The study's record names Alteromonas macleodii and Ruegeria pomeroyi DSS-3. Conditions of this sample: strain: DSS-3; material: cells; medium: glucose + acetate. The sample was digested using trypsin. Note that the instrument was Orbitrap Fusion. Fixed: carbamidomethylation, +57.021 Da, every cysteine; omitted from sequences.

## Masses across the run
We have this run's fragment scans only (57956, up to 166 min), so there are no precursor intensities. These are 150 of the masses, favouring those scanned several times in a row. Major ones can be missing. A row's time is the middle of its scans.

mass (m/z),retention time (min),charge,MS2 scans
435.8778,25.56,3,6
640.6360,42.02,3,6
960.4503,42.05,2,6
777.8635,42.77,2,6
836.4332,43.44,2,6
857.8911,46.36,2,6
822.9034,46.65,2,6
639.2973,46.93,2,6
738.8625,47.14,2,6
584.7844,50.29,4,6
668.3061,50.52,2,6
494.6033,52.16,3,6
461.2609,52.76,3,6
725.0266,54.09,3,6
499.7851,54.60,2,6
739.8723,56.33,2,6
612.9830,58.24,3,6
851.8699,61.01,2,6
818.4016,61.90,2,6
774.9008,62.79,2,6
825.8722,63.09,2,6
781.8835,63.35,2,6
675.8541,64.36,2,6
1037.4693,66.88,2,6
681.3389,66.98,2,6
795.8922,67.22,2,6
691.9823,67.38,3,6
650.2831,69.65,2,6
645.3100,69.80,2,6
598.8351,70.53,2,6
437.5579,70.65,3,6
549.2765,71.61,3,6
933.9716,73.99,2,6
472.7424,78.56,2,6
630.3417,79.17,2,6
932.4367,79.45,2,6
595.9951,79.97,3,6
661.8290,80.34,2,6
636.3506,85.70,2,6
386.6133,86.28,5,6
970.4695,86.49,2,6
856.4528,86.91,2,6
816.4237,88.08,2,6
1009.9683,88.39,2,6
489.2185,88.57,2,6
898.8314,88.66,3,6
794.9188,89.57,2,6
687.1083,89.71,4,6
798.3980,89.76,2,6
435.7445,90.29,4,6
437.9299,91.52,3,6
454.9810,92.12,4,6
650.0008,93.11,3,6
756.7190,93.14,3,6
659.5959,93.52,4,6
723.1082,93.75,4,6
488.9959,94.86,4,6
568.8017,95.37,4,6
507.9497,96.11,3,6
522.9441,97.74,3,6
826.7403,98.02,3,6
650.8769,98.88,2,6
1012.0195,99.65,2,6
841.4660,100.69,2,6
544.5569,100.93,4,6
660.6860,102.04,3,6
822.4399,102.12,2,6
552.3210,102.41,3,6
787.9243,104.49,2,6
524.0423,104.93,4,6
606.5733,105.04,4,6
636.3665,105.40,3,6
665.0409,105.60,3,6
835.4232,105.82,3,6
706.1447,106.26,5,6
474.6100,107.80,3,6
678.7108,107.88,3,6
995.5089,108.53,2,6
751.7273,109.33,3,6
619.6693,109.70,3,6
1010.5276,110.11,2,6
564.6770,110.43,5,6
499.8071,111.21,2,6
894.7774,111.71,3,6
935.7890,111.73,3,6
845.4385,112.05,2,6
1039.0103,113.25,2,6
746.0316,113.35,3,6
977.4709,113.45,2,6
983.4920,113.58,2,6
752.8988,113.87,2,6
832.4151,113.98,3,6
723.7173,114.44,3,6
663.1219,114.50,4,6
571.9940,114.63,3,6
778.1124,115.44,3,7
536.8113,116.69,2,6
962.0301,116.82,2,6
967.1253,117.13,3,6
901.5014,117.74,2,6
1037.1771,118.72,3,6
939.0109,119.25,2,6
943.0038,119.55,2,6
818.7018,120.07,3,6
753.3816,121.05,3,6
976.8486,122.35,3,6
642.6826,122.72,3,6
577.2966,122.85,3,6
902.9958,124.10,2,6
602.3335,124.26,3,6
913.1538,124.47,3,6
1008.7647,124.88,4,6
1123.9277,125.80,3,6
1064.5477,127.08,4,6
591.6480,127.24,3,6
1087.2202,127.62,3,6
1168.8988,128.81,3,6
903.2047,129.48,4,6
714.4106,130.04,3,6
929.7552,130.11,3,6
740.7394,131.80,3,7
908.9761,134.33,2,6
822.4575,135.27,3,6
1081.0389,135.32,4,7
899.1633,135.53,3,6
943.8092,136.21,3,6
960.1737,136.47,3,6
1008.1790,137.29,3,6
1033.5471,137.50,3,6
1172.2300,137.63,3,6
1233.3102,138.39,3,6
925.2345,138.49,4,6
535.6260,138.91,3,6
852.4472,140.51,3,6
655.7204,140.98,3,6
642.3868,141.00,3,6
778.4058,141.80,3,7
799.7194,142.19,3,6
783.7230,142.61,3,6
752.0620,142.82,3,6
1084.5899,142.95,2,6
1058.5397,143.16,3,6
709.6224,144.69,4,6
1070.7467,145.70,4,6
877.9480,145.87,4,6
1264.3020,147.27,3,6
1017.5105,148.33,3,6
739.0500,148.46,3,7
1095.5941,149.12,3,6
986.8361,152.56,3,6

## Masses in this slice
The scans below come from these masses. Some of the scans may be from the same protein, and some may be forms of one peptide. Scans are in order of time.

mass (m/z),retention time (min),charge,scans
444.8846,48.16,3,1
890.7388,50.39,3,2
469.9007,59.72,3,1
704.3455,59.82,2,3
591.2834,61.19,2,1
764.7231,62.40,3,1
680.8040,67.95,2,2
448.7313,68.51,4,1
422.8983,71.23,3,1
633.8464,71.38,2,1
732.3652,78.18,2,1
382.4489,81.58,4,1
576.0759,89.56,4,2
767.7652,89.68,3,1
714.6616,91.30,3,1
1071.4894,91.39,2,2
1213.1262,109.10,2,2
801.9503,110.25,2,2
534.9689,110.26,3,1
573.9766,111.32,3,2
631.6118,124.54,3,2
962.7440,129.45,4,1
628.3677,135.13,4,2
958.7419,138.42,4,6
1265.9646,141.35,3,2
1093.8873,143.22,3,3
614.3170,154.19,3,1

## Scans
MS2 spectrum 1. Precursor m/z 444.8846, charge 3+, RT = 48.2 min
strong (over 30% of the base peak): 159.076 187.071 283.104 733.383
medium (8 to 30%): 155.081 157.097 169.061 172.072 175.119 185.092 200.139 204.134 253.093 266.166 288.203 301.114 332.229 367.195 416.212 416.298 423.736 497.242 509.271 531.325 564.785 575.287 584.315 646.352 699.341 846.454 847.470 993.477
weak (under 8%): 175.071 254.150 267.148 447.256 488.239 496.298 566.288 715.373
Explained peaks:
y1	175.119
y2	288.203
y3	416.298
y4	531.325
y4^2	266.166
y5	646.352
y6	733.383
y6^2	367.195
y7^2	423.736
y9^2	509.271
b2	187.071
y3-17^2	200.139
y6-18	715.373
y10-18^2	564.785
b2-18	169.061
a2	159.076
int. GN	172.072
int. EGN-18	283.104
int. EGN	301.114
Putative peptide: DAEGNLSDDKLR
Match probability: 99%
Source protein: Glutamate synthase family protein (SPO3272, Q5LND9)
Probably co-isolated: SPGVFFDHDKGK (3+, m/z 445.22): b2 185.092, y2 204.134, y3 332.229, y4 447.256, y5 584.315, y6 699.341, y8 993.477

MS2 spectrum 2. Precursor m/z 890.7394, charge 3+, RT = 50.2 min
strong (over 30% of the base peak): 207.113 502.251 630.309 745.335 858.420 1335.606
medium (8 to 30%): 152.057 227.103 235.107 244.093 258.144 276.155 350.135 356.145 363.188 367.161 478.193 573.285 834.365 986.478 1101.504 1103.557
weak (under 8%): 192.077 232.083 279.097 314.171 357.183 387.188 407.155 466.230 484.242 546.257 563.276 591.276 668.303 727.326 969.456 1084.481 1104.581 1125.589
Explained peaks: none made
Putative peptide: unknown

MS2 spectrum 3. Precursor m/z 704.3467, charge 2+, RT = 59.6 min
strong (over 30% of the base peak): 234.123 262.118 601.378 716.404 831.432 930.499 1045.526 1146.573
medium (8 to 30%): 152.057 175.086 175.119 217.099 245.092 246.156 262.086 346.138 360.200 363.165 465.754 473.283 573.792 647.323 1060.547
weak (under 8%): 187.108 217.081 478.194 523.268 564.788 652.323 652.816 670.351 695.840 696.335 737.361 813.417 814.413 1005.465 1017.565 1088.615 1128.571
Explained peaks:
y1	175.119
y2	246.156
y3	360.200
y4	473.283
y5	601.378
y6	716.404
y7	831.432
y8	930.499
y8^2	465.754
y9	1045.526
y9^2	523.268
y10	1146.573
y10^2	573.792
y11^2	647.323
b2	262.118
b3	363.165
b4	478.194
y7-18	813.417
y10-18	1128.571
y10-18^2	564.788
b2-17	245.092
b3-17	346.138
a2	234.123
int. TD	217.081
y7-18+i	814.413
Putative peptide: NFTDVDDKINAR
Match probability: 99%
Source protein: Cysteine--tRNA ligase (cysS, Q5LRJ6)

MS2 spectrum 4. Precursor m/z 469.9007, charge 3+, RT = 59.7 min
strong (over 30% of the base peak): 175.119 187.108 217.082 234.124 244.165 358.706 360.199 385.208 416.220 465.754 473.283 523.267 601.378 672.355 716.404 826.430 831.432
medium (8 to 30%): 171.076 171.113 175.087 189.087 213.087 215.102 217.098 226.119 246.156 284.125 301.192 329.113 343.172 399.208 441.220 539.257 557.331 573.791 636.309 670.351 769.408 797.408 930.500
The same neutral mass as scan 3, at another charge and at about the same time. Shared peaks include scan 3's y4, y5, y6, y7, y8, y8^2, y9^2 and y10^2.
Explained peaks:
y1	175.119
y2	246.156
y3	360.199
y4	473.283
y5	601.378
y5^2	301.192
y6	716.404
y6^2	358.706
y7	831.432
y7^2	416.220
y8	930.500
y8^2	465.754
y9^2	523.267
y10^2	573.791
y3-17	343.172
a2	234.124
int. DV-28	187.108
int. TD-28	189.087
int. DV	215.102
int. TD	217.082
Putative peptide: NFTDVDDKINAR
Match probability: 99%
Source protein: Cysteine--tRNA ligase (cysS, Q5LRJ6)
Probably co-isolated: LGPDALEPK (2+, m/z 470.26): b2 171.113, y2 244.165, y5 557.331, y6 672.355, y7 769.408, y8 826.430

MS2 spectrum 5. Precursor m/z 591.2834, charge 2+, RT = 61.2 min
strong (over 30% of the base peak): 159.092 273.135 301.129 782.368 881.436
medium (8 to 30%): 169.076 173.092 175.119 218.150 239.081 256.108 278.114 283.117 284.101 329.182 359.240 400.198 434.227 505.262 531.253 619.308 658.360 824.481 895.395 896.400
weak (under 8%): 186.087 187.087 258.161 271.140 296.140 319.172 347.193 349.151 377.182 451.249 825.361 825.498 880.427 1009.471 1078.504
Explained peaks:
y2	218.150
y3	347.193
y4	434.227
y5	505.262
y6	619.308
y7	782.368
y8	881.436
b2	301.129
b3	400.198
y3-18	329.182
b2-18	283.117
b2-17	284.101
a2	273.135
int. NA	186.087
int. YN	278.114
int. YNA	349.151
int. VYN	377.182
imm W	159.092
Putative peptide: NWVYNASEAK
Match probability: 99%
Source protein: Glutamate synthase family protein (SPO3272, Q5LND9)

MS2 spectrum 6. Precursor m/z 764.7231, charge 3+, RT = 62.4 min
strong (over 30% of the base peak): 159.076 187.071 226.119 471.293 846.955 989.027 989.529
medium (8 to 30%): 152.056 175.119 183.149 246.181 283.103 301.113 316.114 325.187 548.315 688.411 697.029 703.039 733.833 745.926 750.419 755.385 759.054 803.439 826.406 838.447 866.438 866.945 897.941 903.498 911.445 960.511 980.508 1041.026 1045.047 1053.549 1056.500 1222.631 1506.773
Relative to scan 1, the neutral mass is about 959.52 Da heavier. Recurring here: that scan's b2. Moved by the same mass, divided by the ion's charge: scan 1's y4^2 to 745.926 (y13^2 here), y6^2 to 846.955 (y15^2 here), y7^2 to 903.498 (y16^2 here), y9^2 to 989.027 (y18^2 here).
Explained peaks:
y2	246.181
y4	471.293
y7	750.419
y12^2	688.411
y13^2	745.926
y14^2	803.439
y15^2	846.955
y16^2	903.498
y17^2	960.511
y18^2	989.027
y19^2	1053.549
b2	187.071
b3	316.114
b17^2	911.445
y15-17^2	838.447
y18-17^2	980.508
a2	159.076
parent-17^3	759.054
int. PQ	226.119
int. EGN-18	283.103
int. EGN	301.113
int. PQV	325.187
y18^2+i	989.529
Putative peptide: DAEGNLSDDKLREVAAHPQVK
Match probability: 99%
Source protein: Glutamate synthase family protein (SPO3272, Q5LND9)

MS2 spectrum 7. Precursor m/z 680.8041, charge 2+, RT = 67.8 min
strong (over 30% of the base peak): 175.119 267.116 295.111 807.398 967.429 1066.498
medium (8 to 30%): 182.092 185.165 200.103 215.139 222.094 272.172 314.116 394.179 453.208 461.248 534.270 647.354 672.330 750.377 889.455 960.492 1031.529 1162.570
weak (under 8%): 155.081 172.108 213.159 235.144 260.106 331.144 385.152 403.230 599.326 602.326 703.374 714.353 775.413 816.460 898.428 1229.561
Explained peaks:
y1	175.119
y3	453.208
y6	750.377
y7	807.398
y8	967.429
y9	1066.498
y10	1229.561
b2	295.111
b3	394.179
y4-18	534.270
a2	267.116
int. GP	155.081
int. VC	260.106
Putative peptide: MYVCGPTVYDR
Match probability: 99%
Source protein: Cysteine--tRNA ligase (cysS, Q5LRJ6)
Probably co-isolated: QAMAANQLMVER (2+, m/z 681.34): b2 200.103, b3 331.144, y3 403.230, y5 647.354, y6 775.413, y7 889.455, y8 960.492, y9 1031.529, y10 1162.570

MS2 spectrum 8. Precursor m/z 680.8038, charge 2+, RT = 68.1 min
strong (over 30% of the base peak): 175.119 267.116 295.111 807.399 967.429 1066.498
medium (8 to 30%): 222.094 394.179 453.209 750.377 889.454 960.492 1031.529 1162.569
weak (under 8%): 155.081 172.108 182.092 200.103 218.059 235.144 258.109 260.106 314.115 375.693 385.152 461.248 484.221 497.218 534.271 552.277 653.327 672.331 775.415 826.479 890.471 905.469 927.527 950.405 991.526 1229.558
Same precursor as scan 7 and at about the same time. Recurring here: that scan's b3, y1, y3, y6, y7, y8, y9 and y10.
Explained peaks:
y1	175.119
y3	453.209
y4	552.277
y5	653.327
y6	750.377
y6^2	375.693
y7	807.399
y8	967.429
y8^2	484.221
y9	1066.498
y10	1229.558
b2	295.111
b3	394.179
y4-18	534.271
y8-17	950.405
a2	267.116
int. GP	155.081
int. CG	218.059
int. VC	260.106
Putative peptide: MYVCGPTVYDR
Match probability: 99%
Source protein: Cysteine--tRNA ligase (cysS, Q5LRJ6)
Probably co-isolated: QAMAANQLMVER (2+, m/z 681.34): b2 200.103, y6 775.415, y7 889.454, y8 960.492, y9 1031.529, y10 1162.569

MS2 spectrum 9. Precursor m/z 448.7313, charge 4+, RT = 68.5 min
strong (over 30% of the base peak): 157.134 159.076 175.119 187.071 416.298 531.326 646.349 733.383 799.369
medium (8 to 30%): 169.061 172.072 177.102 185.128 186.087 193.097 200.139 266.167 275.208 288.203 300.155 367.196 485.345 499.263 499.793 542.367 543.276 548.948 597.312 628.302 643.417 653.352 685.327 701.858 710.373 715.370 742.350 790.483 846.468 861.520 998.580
Relative to scan 1, this peptide measures about 459.26 Da heavier. Shared peaks include scan 1's y1, y2, y3, y4, y4^2, y5, y6 and y6^2.
Explained peaks:
y1	175.119
y2	288.203
y3	416.298
y4	531.326
y4^2	266.167
y5	646.349
y6	733.383
y6^2	367.196
y7	846.468
y15^3	548.948
y3-17^2	200.139
y6-18	715.370
a2	177.102
Putative peptide: FGVRDAEGNLSDDKLR
Match probability: 99%
Source protein: Glutamate synthase family protein (SPO3272, Q5LND9)
Probably co-isolated: DALANGSYHAFTGPLKK (4+, m/z 448.24): b2 187.071, y2 275.208, b3 300.155, y4 485.345, y5 542.367, y6 643.417, y7 790.483, y8 861.520, y9 998.580

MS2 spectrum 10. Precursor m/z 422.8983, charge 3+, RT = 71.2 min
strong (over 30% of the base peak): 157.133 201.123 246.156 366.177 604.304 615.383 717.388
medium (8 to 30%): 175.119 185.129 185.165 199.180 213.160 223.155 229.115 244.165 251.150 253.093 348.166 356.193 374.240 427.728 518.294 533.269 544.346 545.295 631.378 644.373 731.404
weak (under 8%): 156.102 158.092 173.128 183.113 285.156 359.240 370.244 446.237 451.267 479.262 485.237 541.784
Explained peaks:
y1	175.119
y2	246.156
y4	446.237
y5	533.269
y6	604.304
y7	717.388
y8^2	427.728
y9^2	485.237
y10^2	541.784
b2	185.129
y1-17	158.092
a2	157.133
int. HL-28	223.155
int. HL	251.150
int. DH	253.093
int. LDH	366.177
int. LLDH	479.262
Putative peptide: ALLDHLASAEAR
Match probability: 99%
Source protein: Molybdate ABC transporter, periplasmic molybdate-binding protein (modA, Q5LVK2)

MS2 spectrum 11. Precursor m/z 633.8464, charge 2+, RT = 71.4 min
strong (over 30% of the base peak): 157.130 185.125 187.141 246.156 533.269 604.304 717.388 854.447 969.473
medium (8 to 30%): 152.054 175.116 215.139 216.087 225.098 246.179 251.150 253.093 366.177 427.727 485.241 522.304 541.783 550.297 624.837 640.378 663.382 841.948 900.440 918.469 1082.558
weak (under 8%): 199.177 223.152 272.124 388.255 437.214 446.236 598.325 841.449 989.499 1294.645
Same neutral mass as scan 10, at another charge and at about the same time. The peaks in common include scan 10's y2, y4, y5, y6, y7, y8^2, y9^2 and y10^2.
Explained peaks:
y2	246.156
y4	446.236
y5	533.269
y6	604.304
y7	717.388
y8	854.447
y8^2	427.727
y9	969.473
y9^2	485.241
y10	1082.558
y10^2	541.783
y11^2	598.325
b5	550.297
b6	663.382
a5	522.304
parent-18^2	624.837
int. DH-28	225.098
int. HL	251.150
int. DH	253.093
int. AEA	272.124
int. LDH	366.177
int. DHLA	437.214
Putative peptide: ALLDHLASAEAR
Match probability: 99%
Source protein: Molybdate ABC transporter, periplasmic molybdate-binding protein (modA, Q5LVK2)

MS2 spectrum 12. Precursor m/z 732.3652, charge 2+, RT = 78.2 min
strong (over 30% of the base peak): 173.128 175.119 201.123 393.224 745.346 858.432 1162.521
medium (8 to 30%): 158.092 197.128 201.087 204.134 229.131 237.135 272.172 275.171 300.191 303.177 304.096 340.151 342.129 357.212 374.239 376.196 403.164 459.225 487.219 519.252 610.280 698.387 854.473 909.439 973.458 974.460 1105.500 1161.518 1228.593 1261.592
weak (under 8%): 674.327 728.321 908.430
Explained peaks: none made
Putative peptide: not identified
Part of the spectrum fits: SLVGMDIPESEQR (2+, m/z 730.86): y1 175.119, b2 201.123, b3 300.191, y2 303.177, b4 357.212, y4 519.252, y6 745.346, y7 858.432, y8 973.458, y10 1161.518

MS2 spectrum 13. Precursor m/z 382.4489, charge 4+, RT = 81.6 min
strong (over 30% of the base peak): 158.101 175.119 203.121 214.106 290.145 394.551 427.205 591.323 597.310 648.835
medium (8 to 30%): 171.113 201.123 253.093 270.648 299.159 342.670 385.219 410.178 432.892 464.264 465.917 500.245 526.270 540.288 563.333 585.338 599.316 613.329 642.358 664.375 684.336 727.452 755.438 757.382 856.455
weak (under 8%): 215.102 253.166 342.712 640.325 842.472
Explained peaks:
y1	175.119
y2	290.145
y3	427.205
y3^2	214.106
y4	540.288
y4^2	270.648
y5	597.310
y5^2	299.159
y6	684.336
y10^2	591.323
y10^3	394.551
y11^2	648.835
y11^3	432.892
y12^3	465.917
y3-17	410.178
y9-17^2	526.270
y11-17^2	640.325
a2	203.121
int. GL	171.113
int. LS	201.123
int. VD	215.102
int. HD	253.093
int. DLR	385.219
int. DLRD	500.245
Putative peptide: MVDLRDLSGLHDR
Match probability: 99%
Source protein: Glutamate synthase family protein (SPO3272, Q5LND9)

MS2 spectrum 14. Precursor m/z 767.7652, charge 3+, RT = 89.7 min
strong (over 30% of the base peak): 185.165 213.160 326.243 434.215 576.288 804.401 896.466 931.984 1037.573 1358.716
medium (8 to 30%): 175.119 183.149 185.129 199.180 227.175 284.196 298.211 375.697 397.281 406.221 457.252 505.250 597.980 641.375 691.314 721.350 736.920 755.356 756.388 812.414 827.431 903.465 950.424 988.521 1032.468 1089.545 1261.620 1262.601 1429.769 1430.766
Explained peaks:
y1	175.119
y5	457.252
y7	641.375
y9	827.431
y11	1037.573
y14	1358.716
y17^2	812.414
y19^2	896.466
y20^2	931.984
y21^2	988.521
b2	213.160
b3	326.243
a2	185.165
int. IA	185.129
int. LI-28	199.180
int. LI	227.175
int. LIA	298.211
int. VLIA	397.281
int. PAGHA	434.215
Putative peptide: LVLIAPAGHAPSHPLADLAAGPGR
Match probability: 99%
Source protein: Molybdate ABC transporter, periplasmic molybdate-binding protein (modA, Q5LVK2)

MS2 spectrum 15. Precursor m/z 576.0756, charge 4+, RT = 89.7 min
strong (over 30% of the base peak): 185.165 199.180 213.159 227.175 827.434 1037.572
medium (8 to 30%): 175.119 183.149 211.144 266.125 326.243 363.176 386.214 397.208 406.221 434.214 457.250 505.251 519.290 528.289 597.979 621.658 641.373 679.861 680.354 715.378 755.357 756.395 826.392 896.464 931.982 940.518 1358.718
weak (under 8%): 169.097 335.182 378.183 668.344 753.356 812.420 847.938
The same neutral mass as scan 14, in a different charge state and at about the same time. The peaks in common include that scan's y5, y7, y9, y11, y14, y17^2, y19^2 and y20^2.
Explained peaks:
y1	175.119
y4	386.214
y5	457.250
y6	528.289
y7	641.373
y8	756.395
y9	827.434
y10	940.518
y11	1037.572
y11^2	519.290
y14	1358.718
y14^2	679.861
y15^2	715.378
y17^2	812.420
y18^2	847.938
y19^2	896.464
y19^3	597.979
y20^2	931.982
y20^3	621.658
b2	213.159
b3	326.243
a2	185.165
int. AP	169.097
int. PL-28	183.149
int. LI-28	199.180
int. PL	211.144
int. LI	227.175
int. AGH	266.125
int. PAGH	363.176
int. PLAD	397.208
int. PAGHA	434.214
Putative peptide: LVLIAPAGHAPSHPLADLAAGPGR
Match probability: 99%
Source protein: Molybdate ABC transporter, periplasmic molybdate-binding protein (modA, Q5LVK2)

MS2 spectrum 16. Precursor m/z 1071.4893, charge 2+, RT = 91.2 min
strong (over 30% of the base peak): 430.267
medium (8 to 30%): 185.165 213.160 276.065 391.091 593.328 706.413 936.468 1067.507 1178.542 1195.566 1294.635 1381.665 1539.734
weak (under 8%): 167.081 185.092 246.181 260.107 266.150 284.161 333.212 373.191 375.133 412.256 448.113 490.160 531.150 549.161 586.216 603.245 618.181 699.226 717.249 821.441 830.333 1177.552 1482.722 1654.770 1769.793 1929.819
Explained peaks:
y2	246.181
y3	333.212
y4	430.267
y5	593.328
y6	706.413
y7	821.441
y8	936.468
y9	1067.507
y10	1195.566
y11	1294.635
y12	1381.665
y13	1482.722
y14	1539.734
y15	1654.770
y16	1769.793
y17	1929.819
b2	213.160
b3	373.191
b5	603.245
y4-18	412.256
y10-18	1177.552
y10-17	1178.542
b8-18	830.333
a2	185.165
int. PS-18	167.081
int. PS	185.092
int. VC	260.107
int. PSV-18	266.150
int. CD	276.065
int. PSV	284.161
int. VCD	375.133
int. CDD	391.091
int. CDDG	448.113
int. VCDD	490.160
Putative peptide: IVCDDGTSVQMDDLYPSVK
Match probability: 99%
Source protein: Glutamate synthase family protein (SPO3272, Q5LND9)

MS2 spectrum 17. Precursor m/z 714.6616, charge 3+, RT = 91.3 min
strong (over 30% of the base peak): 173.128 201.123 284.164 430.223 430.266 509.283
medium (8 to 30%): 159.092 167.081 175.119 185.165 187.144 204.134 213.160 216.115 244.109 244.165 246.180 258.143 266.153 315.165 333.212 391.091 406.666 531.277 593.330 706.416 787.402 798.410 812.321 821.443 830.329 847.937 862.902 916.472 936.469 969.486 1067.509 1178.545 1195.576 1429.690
The same neutral mass as scan 16, in a different charge state and at about the same time. The peaks in common include scan 16's y3, y4, y5, y6, y7, y8, y9 and y10.
Explained peaks:
y2	246.180
y3	333.212
y4	430.266
y5	593.330
y6	706.416
y7	821.443
y8	936.469
y9	1067.509
y10	1195.576
b2	213.160
y10-17	1178.545
b8-18	830.329
a2	185.165
int. SVQ	315.165
int. CDD	391.091
Putative peptide: IVCDDGTSVQMDDLYPSVK
Match probability: 99%
Source protein: Glutamate synthase family protein (SPO3272, Q5LND9)

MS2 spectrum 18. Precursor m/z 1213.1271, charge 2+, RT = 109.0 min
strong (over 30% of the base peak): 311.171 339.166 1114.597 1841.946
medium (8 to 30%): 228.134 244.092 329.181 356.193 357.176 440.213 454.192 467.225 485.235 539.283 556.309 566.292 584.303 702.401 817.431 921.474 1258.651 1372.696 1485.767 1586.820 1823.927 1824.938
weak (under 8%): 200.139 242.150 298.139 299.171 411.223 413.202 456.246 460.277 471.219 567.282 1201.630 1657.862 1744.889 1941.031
Explained peaks:
y4	460.277
y6	702.401
y7	817.431
y10	1114.597
y11	1201.630
y12	1258.651
y13	1372.696
y14	1485.767
y15	1586.820
y16	1657.862
y17	1744.889
y18	1841.946
y18^2	921.474
y19	1941.031
b3	244.092
b4	357.176
b5	485.235
b6	584.303
y18-18	1823.927
y18-17	1824.938
b4-18	339.166
b5-18	467.225
b6-18	566.292
b6-17	567.282
a4	329.181
a6	556.309
int. QV-28	200.139
int. QV	228.134
int. IQ	242.150
int. GIQ	299.171
int. GGIQ	356.193
int. PTVD	413.202
Putative peptide: EGGIQVPSATINGSPTVDELEALK
Match probability: 99%
Source protein: Cysteine--tRNA ligase (cysS, Q5LRJ6)

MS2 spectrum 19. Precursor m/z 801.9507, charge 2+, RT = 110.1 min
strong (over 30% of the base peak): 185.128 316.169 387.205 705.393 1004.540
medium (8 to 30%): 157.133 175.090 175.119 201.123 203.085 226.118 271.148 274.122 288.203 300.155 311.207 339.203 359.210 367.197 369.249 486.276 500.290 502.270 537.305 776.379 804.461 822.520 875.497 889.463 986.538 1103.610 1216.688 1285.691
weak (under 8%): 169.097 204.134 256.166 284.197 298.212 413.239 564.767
Explained peaks:
y2	204.134
y3	367.197
y5	537.305
y7	705.393
y8	804.461
y9	875.497
y10	1004.540
y11	1103.610
y12	1216.688
b2	185.128
b3	316.169
b4	387.205
b5	500.290
y10-18	986.538
a2	157.133
a4	359.210
int. PA	169.097
int. AM-28	175.090
int. AM	203.085
int. PAG	226.118
int. AMA	274.122
int. ALV	284.197
int. VEA	300.155
int. AVPA	339.203
int. ALVE	413.239
Putative peptide: IAMALVEAVPAGIYGK
Match probability: 99%
Source protein: Molybdate ABC transporter, periplasmic molybdate-binding protein (modA, Q5LVK2)

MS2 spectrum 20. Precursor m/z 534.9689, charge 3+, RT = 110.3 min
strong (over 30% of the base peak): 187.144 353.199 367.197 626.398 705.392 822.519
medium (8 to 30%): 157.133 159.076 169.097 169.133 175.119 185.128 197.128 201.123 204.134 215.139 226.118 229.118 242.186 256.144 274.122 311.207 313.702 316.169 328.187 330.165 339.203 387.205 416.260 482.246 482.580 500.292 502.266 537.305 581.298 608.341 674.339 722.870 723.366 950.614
The same neutral mass as scan 19, at another charge and at about the same time. Recurring here: that scan's b2, b3, b4, b5, y2, y3, y5 and y7.
Explained peaks:
y2	204.134
y3	367.197
y5	537.305
y6	608.341
y7	705.392
y7^2	353.199
b2	185.128
b3	316.169
b4	387.205
b5	500.292
a2	157.133
int. PAG	226.118
int. AMA	274.122
int. AVPA	339.203
int. PAGIY	502.266
Putative peptide: IAMALVEAVPAGIYGK
Match probability: 99%
Source protein: Molybdate ABC transporter, periplasmic molybdate-binding protein (modA, Q5LVK2)
Probably co-isolated: LTLDVLKPVPLAGIR (3+, m/z 535.67): y1 175.119, b2 215.139, y4 416.260, y6 626.398, y8 822.519, y9 950.614

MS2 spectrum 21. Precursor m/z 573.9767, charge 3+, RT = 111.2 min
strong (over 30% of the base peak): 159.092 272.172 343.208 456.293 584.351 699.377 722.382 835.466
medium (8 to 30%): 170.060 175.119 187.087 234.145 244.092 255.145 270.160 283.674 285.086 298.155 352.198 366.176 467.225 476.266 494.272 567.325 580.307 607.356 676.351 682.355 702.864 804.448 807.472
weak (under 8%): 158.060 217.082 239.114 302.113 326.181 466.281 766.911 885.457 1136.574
Explained peaks:
y1	175.119
y2	272.172
y3	343.208
y4	456.293
y5	584.351
y6	699.377
y7	885.457
y11^2	682.355
b5	494.272
b6	607.356
b7	722.382
b8	835.466
b10	1136.574
y2-17	255.145
y3-17	326.181
y5-17	567.325
b5-18	476.266
a8	807.472
int. TH	239.114
int. DQ	244.092
int. WD	302.113
int. LTH	352.198
int. HLD	366.176
int. THLD	467.225
imm W	159.092
Putative peptide: AALTHLDLWDQLAPR
Match probability: 99%
Source protein: Molybdate ABC transporter, periplasmic molybdate-binding protein (modA, Q5LVK2)

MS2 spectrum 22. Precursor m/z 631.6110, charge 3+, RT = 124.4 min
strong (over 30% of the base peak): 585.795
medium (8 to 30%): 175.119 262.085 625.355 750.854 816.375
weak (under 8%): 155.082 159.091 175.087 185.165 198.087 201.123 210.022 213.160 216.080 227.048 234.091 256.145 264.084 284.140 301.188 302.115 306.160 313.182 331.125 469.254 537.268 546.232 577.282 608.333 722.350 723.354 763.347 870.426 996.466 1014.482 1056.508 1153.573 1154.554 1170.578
Explained peaks:
y1	175.119
y4	625.355
y4^2	313.182
y7^2	537.268
y8	1170.578
y8^2	585.795
y11^2	722.350
y12^2	750.854
y13^2	816.375
b2	262.085
y4-17	608.333
y5-17	723.354
y6-17	870.426
y7-17	1056.508
y8-17^2	577.282
a2	234.091
int. PW-28	256.145
int. PW	284.140
int. GSAD	331.125
int. DPWF	546.232
imm W	159.091
Putative peptide: TCMGSADPWFDFFRR
Match probability: 99%
Source protein: Glutamate synthase family protein (SPO3272, Q5LND9)

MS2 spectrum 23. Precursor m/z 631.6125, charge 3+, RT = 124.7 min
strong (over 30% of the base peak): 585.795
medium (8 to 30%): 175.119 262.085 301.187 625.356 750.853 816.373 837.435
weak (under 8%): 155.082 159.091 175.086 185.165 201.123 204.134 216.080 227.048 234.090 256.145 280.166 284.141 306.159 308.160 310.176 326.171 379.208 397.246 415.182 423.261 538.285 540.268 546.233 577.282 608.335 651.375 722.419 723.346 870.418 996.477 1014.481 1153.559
The same precursor as scan 22 and at about the same time. Shared peaks include scan 22's b2, y1, y4, y8^2, y12^2 and y13^2.
Explained peaks:
y1	175.119
y4	625.356
y8^2	585.795
y12^2	750.853
y13^2	816.373
b2	262.085
y4-17	608.335
y6-17	870.418
y8-17	1153.559
y8-17^2	577.282
a2	234.090
int. PW-28	256.145
int. PW	284.141
int. DPWF	546.233
imm W	159.091
Putative peptide: TCMGSADPWFDFFRR
Match probability: 90%
Source protein: Glutamate synthase family protein (SPO3272, Q5LND9)

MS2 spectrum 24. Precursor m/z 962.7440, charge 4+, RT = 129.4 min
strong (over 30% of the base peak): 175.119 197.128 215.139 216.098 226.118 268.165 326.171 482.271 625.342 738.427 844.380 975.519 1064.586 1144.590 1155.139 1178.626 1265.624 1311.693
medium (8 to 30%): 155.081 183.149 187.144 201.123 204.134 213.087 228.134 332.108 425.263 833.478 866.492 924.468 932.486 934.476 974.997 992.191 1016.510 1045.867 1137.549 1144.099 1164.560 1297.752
Explained peaks:
y1	175.119
y3	425.263
y5	625.342
y6	738.427
y8	866.492
y9^2	482.271
y10	1064.586
y11	1178.626
y34^4	934.476
b2	215.139
b2-18	197.128
b3-18	268.165
a2	187.144
int. PG	155.081
int. NT	216.098
int. PQ	226.118
int. LN	228.134
int. PLD	326.171
int. TDD	332.108
Putative peptide: LTAPLDEM(ox)EIKPSPQFIDALTDDLNTPGAIAELHR
Match probability: 90%
Source protein: Cysteine--tRNA ligase (cysS, Q5LRJ6)

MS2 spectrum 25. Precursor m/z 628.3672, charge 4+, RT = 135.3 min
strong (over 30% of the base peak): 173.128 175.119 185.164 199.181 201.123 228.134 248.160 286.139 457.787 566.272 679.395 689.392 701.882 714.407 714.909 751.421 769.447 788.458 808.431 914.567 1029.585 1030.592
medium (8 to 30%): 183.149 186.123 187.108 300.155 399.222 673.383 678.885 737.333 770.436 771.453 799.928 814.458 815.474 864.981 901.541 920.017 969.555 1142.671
Explained peaks:
y9	914.567
y9^2	457.787
y10	1029.585
y11	1142.671
y13^2	678.885
y14^2	714.407
y16^2	814.458
b7	769.447
b9	969.555
b23^3	788.458
b7-18	751.421
int. EGV	286.139
int. LEG	300.155
int. LEGV	399.222
y14^2+i	714.909
y10+i	1030.592
Putative peptide: IKELEGVLSLADVIDPTKLSGAIK via the M+1 peak
Match probability: 90%
Source protein: Transcription elongation factor GreA (greA, Q5LXA4)

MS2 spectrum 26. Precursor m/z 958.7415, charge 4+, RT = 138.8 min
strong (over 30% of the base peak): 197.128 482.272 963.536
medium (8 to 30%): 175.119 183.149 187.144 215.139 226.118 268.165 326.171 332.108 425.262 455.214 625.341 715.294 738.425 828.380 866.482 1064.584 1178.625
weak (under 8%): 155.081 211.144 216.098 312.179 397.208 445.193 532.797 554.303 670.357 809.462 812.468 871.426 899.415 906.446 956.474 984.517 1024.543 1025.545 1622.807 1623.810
Against scan 24, this peptide measures about 16.01 Da lighter. Recurring here: scan 24's y1, y3, y5, y6, y8, y9^2, y10 and y11.
Explained peaks:
y1	175.119
y2	312.179
y3	425.262
y4	554.303
y5	625.341
y6	738.425
y7	809.462
y8	866.482
y9	963.536
y9^2	482.272
y10	1064.584
y10^2	532.797
y11	1178.625
y15	1622.807
b2	215.139
b8	871.426
b2-18	197.128
b3-18	268.165
a2	187.144
int. PG	155.081
int. PL-28	183.149
int. PL	211.144
int. NT	216.098
int. PQ	226.118
int. PLD	326.171
int. TDD	332.108
int. APLD	397.208
int. LTDD	445.193
int. PLDE	455.214
int. PSPQFI	670.357
int. PLDEME	715.294
y15+i	1623.810
Putative peptide: LTAPLDEMEIKPSPQFIDALTDDLNTPGAIAELHR
Match probability: 90%
Source protein: Cysteine--tRNA ligase (cysS, Q5LRJ6)

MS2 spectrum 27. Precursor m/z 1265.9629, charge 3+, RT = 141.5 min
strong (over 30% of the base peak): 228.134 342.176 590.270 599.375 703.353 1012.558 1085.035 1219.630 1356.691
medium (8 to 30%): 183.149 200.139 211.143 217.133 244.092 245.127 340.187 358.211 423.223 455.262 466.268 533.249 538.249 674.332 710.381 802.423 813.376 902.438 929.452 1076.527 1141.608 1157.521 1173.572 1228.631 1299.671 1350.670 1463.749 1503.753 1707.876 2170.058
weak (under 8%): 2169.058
Explained peaks:
y4	533.249
y5	590.270
y6	703.353
y7	802.423
y9	1012.558
y10	1141.608
y11	1228.631
y12	1299.671
y13	1356.691
y14	1503.753
y20	2169.058
y20^2	1085.035
b2	228.134
b3	342.176
b4	455.262
b7	710.381
y20-17^2	1076.527
a2	200.139
int. IP-28	183.149
int. IP	211.143
int. PF-28	217.133
int. DQ	244.092
int. PF	245.127
int. EPL	340.187
int. PIF	358.211
int. PPLD	423.223
int. PGTPI	466.268
int. PPLDD	538.249
int. PIFMNA	674.332
y20+i	2170.058
Putative peptide: NLNIPGTPIFMNAPFPPLDDQFGASEPLVIGPTCR
Match probability: 90%
Source protein: Glutamate synthase family protein (SPO3272, Q5LND9)

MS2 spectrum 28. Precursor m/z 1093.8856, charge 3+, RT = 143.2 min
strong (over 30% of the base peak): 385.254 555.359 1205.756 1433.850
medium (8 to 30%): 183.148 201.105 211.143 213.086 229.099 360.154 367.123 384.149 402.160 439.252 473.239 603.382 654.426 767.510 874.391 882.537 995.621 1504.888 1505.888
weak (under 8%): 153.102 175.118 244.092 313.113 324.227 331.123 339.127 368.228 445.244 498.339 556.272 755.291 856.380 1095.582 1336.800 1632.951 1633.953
Explained peaks:
y1	175.118
y3	385.254
y4	498.339
y5	555.359
y6	654.426
y7	767.510
y8	882.537
y9	995.621
y11	1205.756
y11^2	603.382
y12	1336.800
y13	1433.850
y14	1504.888
y16	1632.951
b3	244.092
b4	331.123
b5	402.160
b9	874.391
y3-17	368.228
b4-18	313.113
b5-18	384.149
b9-18	856.380
int. PL-28	183.148
int. PM-28	201.105
int. PL	211.143
int. PD	213.086
int. PM	229.099
int. PLI	324.227
int. PDF	360.154
int. PLID	439.252
int. PDFI	473.239
y14+i	1505.888
y16+i	1633.953
Putative peptide: GADSAPDFITVDGGEGGTGAAPMPLIDLVGLPLR
Match probability: 99%
Source protein: Glutamate synthase family protein (SPO3272, Q5LND9)

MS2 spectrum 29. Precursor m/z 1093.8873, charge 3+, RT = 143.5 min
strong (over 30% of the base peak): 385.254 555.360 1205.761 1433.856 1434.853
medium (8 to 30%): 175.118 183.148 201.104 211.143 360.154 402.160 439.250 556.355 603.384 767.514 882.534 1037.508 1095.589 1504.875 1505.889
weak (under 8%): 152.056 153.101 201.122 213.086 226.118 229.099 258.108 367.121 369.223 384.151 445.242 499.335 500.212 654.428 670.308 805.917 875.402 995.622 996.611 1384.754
Same precursor as scan 28 and at about the same time. Recurring here: that scan's y6, y7, y8, y9, y11, y11^2, y13 and y14.
Explained peaks:
y1	175.118
y3	385.254
y5	555.360
y6	654.428
y7	767.514
y8	882.534
y9	995.622
y11	1205.761
y11^2	603.384
y13	1433.856
y14	1504.875
b5	402.160
b5-18	384.151
int. PL-28	183.148
int. PM-28	201.104
int. TV	201.122
int. PL	211.143
int. PD	213.086
int. PM	229.099
int. PDF	360.154
y13+i	1434.853
y14+i	1505.889
Putative peptide: GADSAPDFITVDGGEGGTGAAPMPLIDLVGLPLR
Match probability: 90%
Source protein: Glutamate synthase family protein (SPO3272, Q5LND9)

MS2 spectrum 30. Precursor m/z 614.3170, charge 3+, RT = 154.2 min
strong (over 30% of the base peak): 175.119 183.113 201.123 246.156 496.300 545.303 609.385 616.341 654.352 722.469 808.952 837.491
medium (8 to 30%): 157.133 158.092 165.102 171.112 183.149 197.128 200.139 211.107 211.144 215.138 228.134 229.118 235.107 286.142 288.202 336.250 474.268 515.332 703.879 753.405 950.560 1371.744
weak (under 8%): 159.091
Explained peaks:
y1	175.119
y2	288.202
y4	496.300
y5	609.385
y6	722.469
y7	837.491
b2	229.118
y1-17	158.092
b2-18	211.107
a2	201.123
int. DGL	286.142
Putative peptide: EVDDFDGLLDLIAHLR
Match probability: 99%
Source protein: Glutamate synthase family protein (SPO3272, Q5LND9)

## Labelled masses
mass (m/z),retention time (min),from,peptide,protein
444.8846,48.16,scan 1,DAEGNLSDDKLR,Glutamate synthase family protein (Q5LND9)
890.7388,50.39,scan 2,unassigned,-
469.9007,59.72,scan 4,NFTDVDDKINAR,cysS
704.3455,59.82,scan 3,NFTDVDDKINAR,cysS
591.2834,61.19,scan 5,NWVYNASEAK,Glutamate synthase family protein (Q5LND9)
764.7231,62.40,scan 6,DAEGNLSDDKLREVAAHPQVK,Glutamate synthase family protein (Q5LND9)
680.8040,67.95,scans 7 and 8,MYVCGPTVYDR,cysS
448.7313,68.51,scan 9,FGVRDAEGNLSDDKLR,Glutamate synthase family protein (Q5LND9)
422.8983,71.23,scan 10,ALLDHLASAEAR,modA
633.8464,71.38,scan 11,ALLDHLASAEAR,modA
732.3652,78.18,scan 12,unassigned,-
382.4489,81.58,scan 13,MVDLRDLSGLHDR,Glutamate synthase family protein (Q5LND9)
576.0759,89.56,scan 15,LVLIAPAGHAPSHPLADLAAGPGR,modA
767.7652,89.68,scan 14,LVLIAPAGHAPSHPLADLAAGPGR,modA
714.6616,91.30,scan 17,IVCDDGTSVQMDDLYPSVK,Glutamate synthase family protein (Q5LND9)
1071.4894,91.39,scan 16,IVCDDGTSVQMDDLYPSVK,Glutamate synthase family protein (Q5LND9)
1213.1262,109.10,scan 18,EGGIQVPSATINGSPTVDELEALK,cysS
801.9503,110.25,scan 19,IAMALVEAVPAGIYGK,modA
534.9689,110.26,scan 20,IAMALVEAVPAGIYGK,modA
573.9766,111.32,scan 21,AALTHLDLWDQLAPR,modA
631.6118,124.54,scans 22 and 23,TCMGSADPWFDFFRR,Glutamate synthase family protein (Q5LND9)
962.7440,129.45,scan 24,LTAPLDEM(ox)EIKPSPQFIDALTDDLNTPGAIAELHR,cysS
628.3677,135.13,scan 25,IKELEGVLSLADVIDPTKLSGAIK via the M+1 peak,greA
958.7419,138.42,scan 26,LTAPLDEMEIKPSPQFIDALTDDLNTPGAIAELHR,cysS
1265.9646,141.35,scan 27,NLNIPGTPIFMNAPFPPLDDQFGASEPLVIGPTCR,Glutamate synthase family protein (Q5LND9)
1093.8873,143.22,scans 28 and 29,GADSAPDFITVDGGEGGTGAAPMPLIDLVGLPLR,Glutamate synthase family protein (Q5LND9)
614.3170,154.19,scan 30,EVDDFDGLLDLIAHLR,Glutamate synthase family protein (Q5LND9)

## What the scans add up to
- Scans 1, 5, 6, 9, 13, 16, 17, 22, 23, 27, 28, 29 and 30: 10 peptides of Glutamate synthase family protein (SPO3272, Q5LND9). These scans cover residues 93-102, 113-147, 212-236, 283-298, 309-323, 328-361, 367-379 and 485-503 of its 528 residues.
- Scans 3, 4, 7, 8, 18, 24 and 26: 4 peptides of Cysteine--tRNA ligase (cysS, Q5LRJ6). These scans cover residues 27-37, 70-81, 328-362 and 442-465 of its 465 residues.
- Scans 10, 11, 14, 15, 19, 20 and 21: 4 peptides of Molybdate ABC transporter, periplasmic molybdate-binding protein (modA, Q5LVK2). These scans cover residues 110-164 and 230-241 of its 254 residues.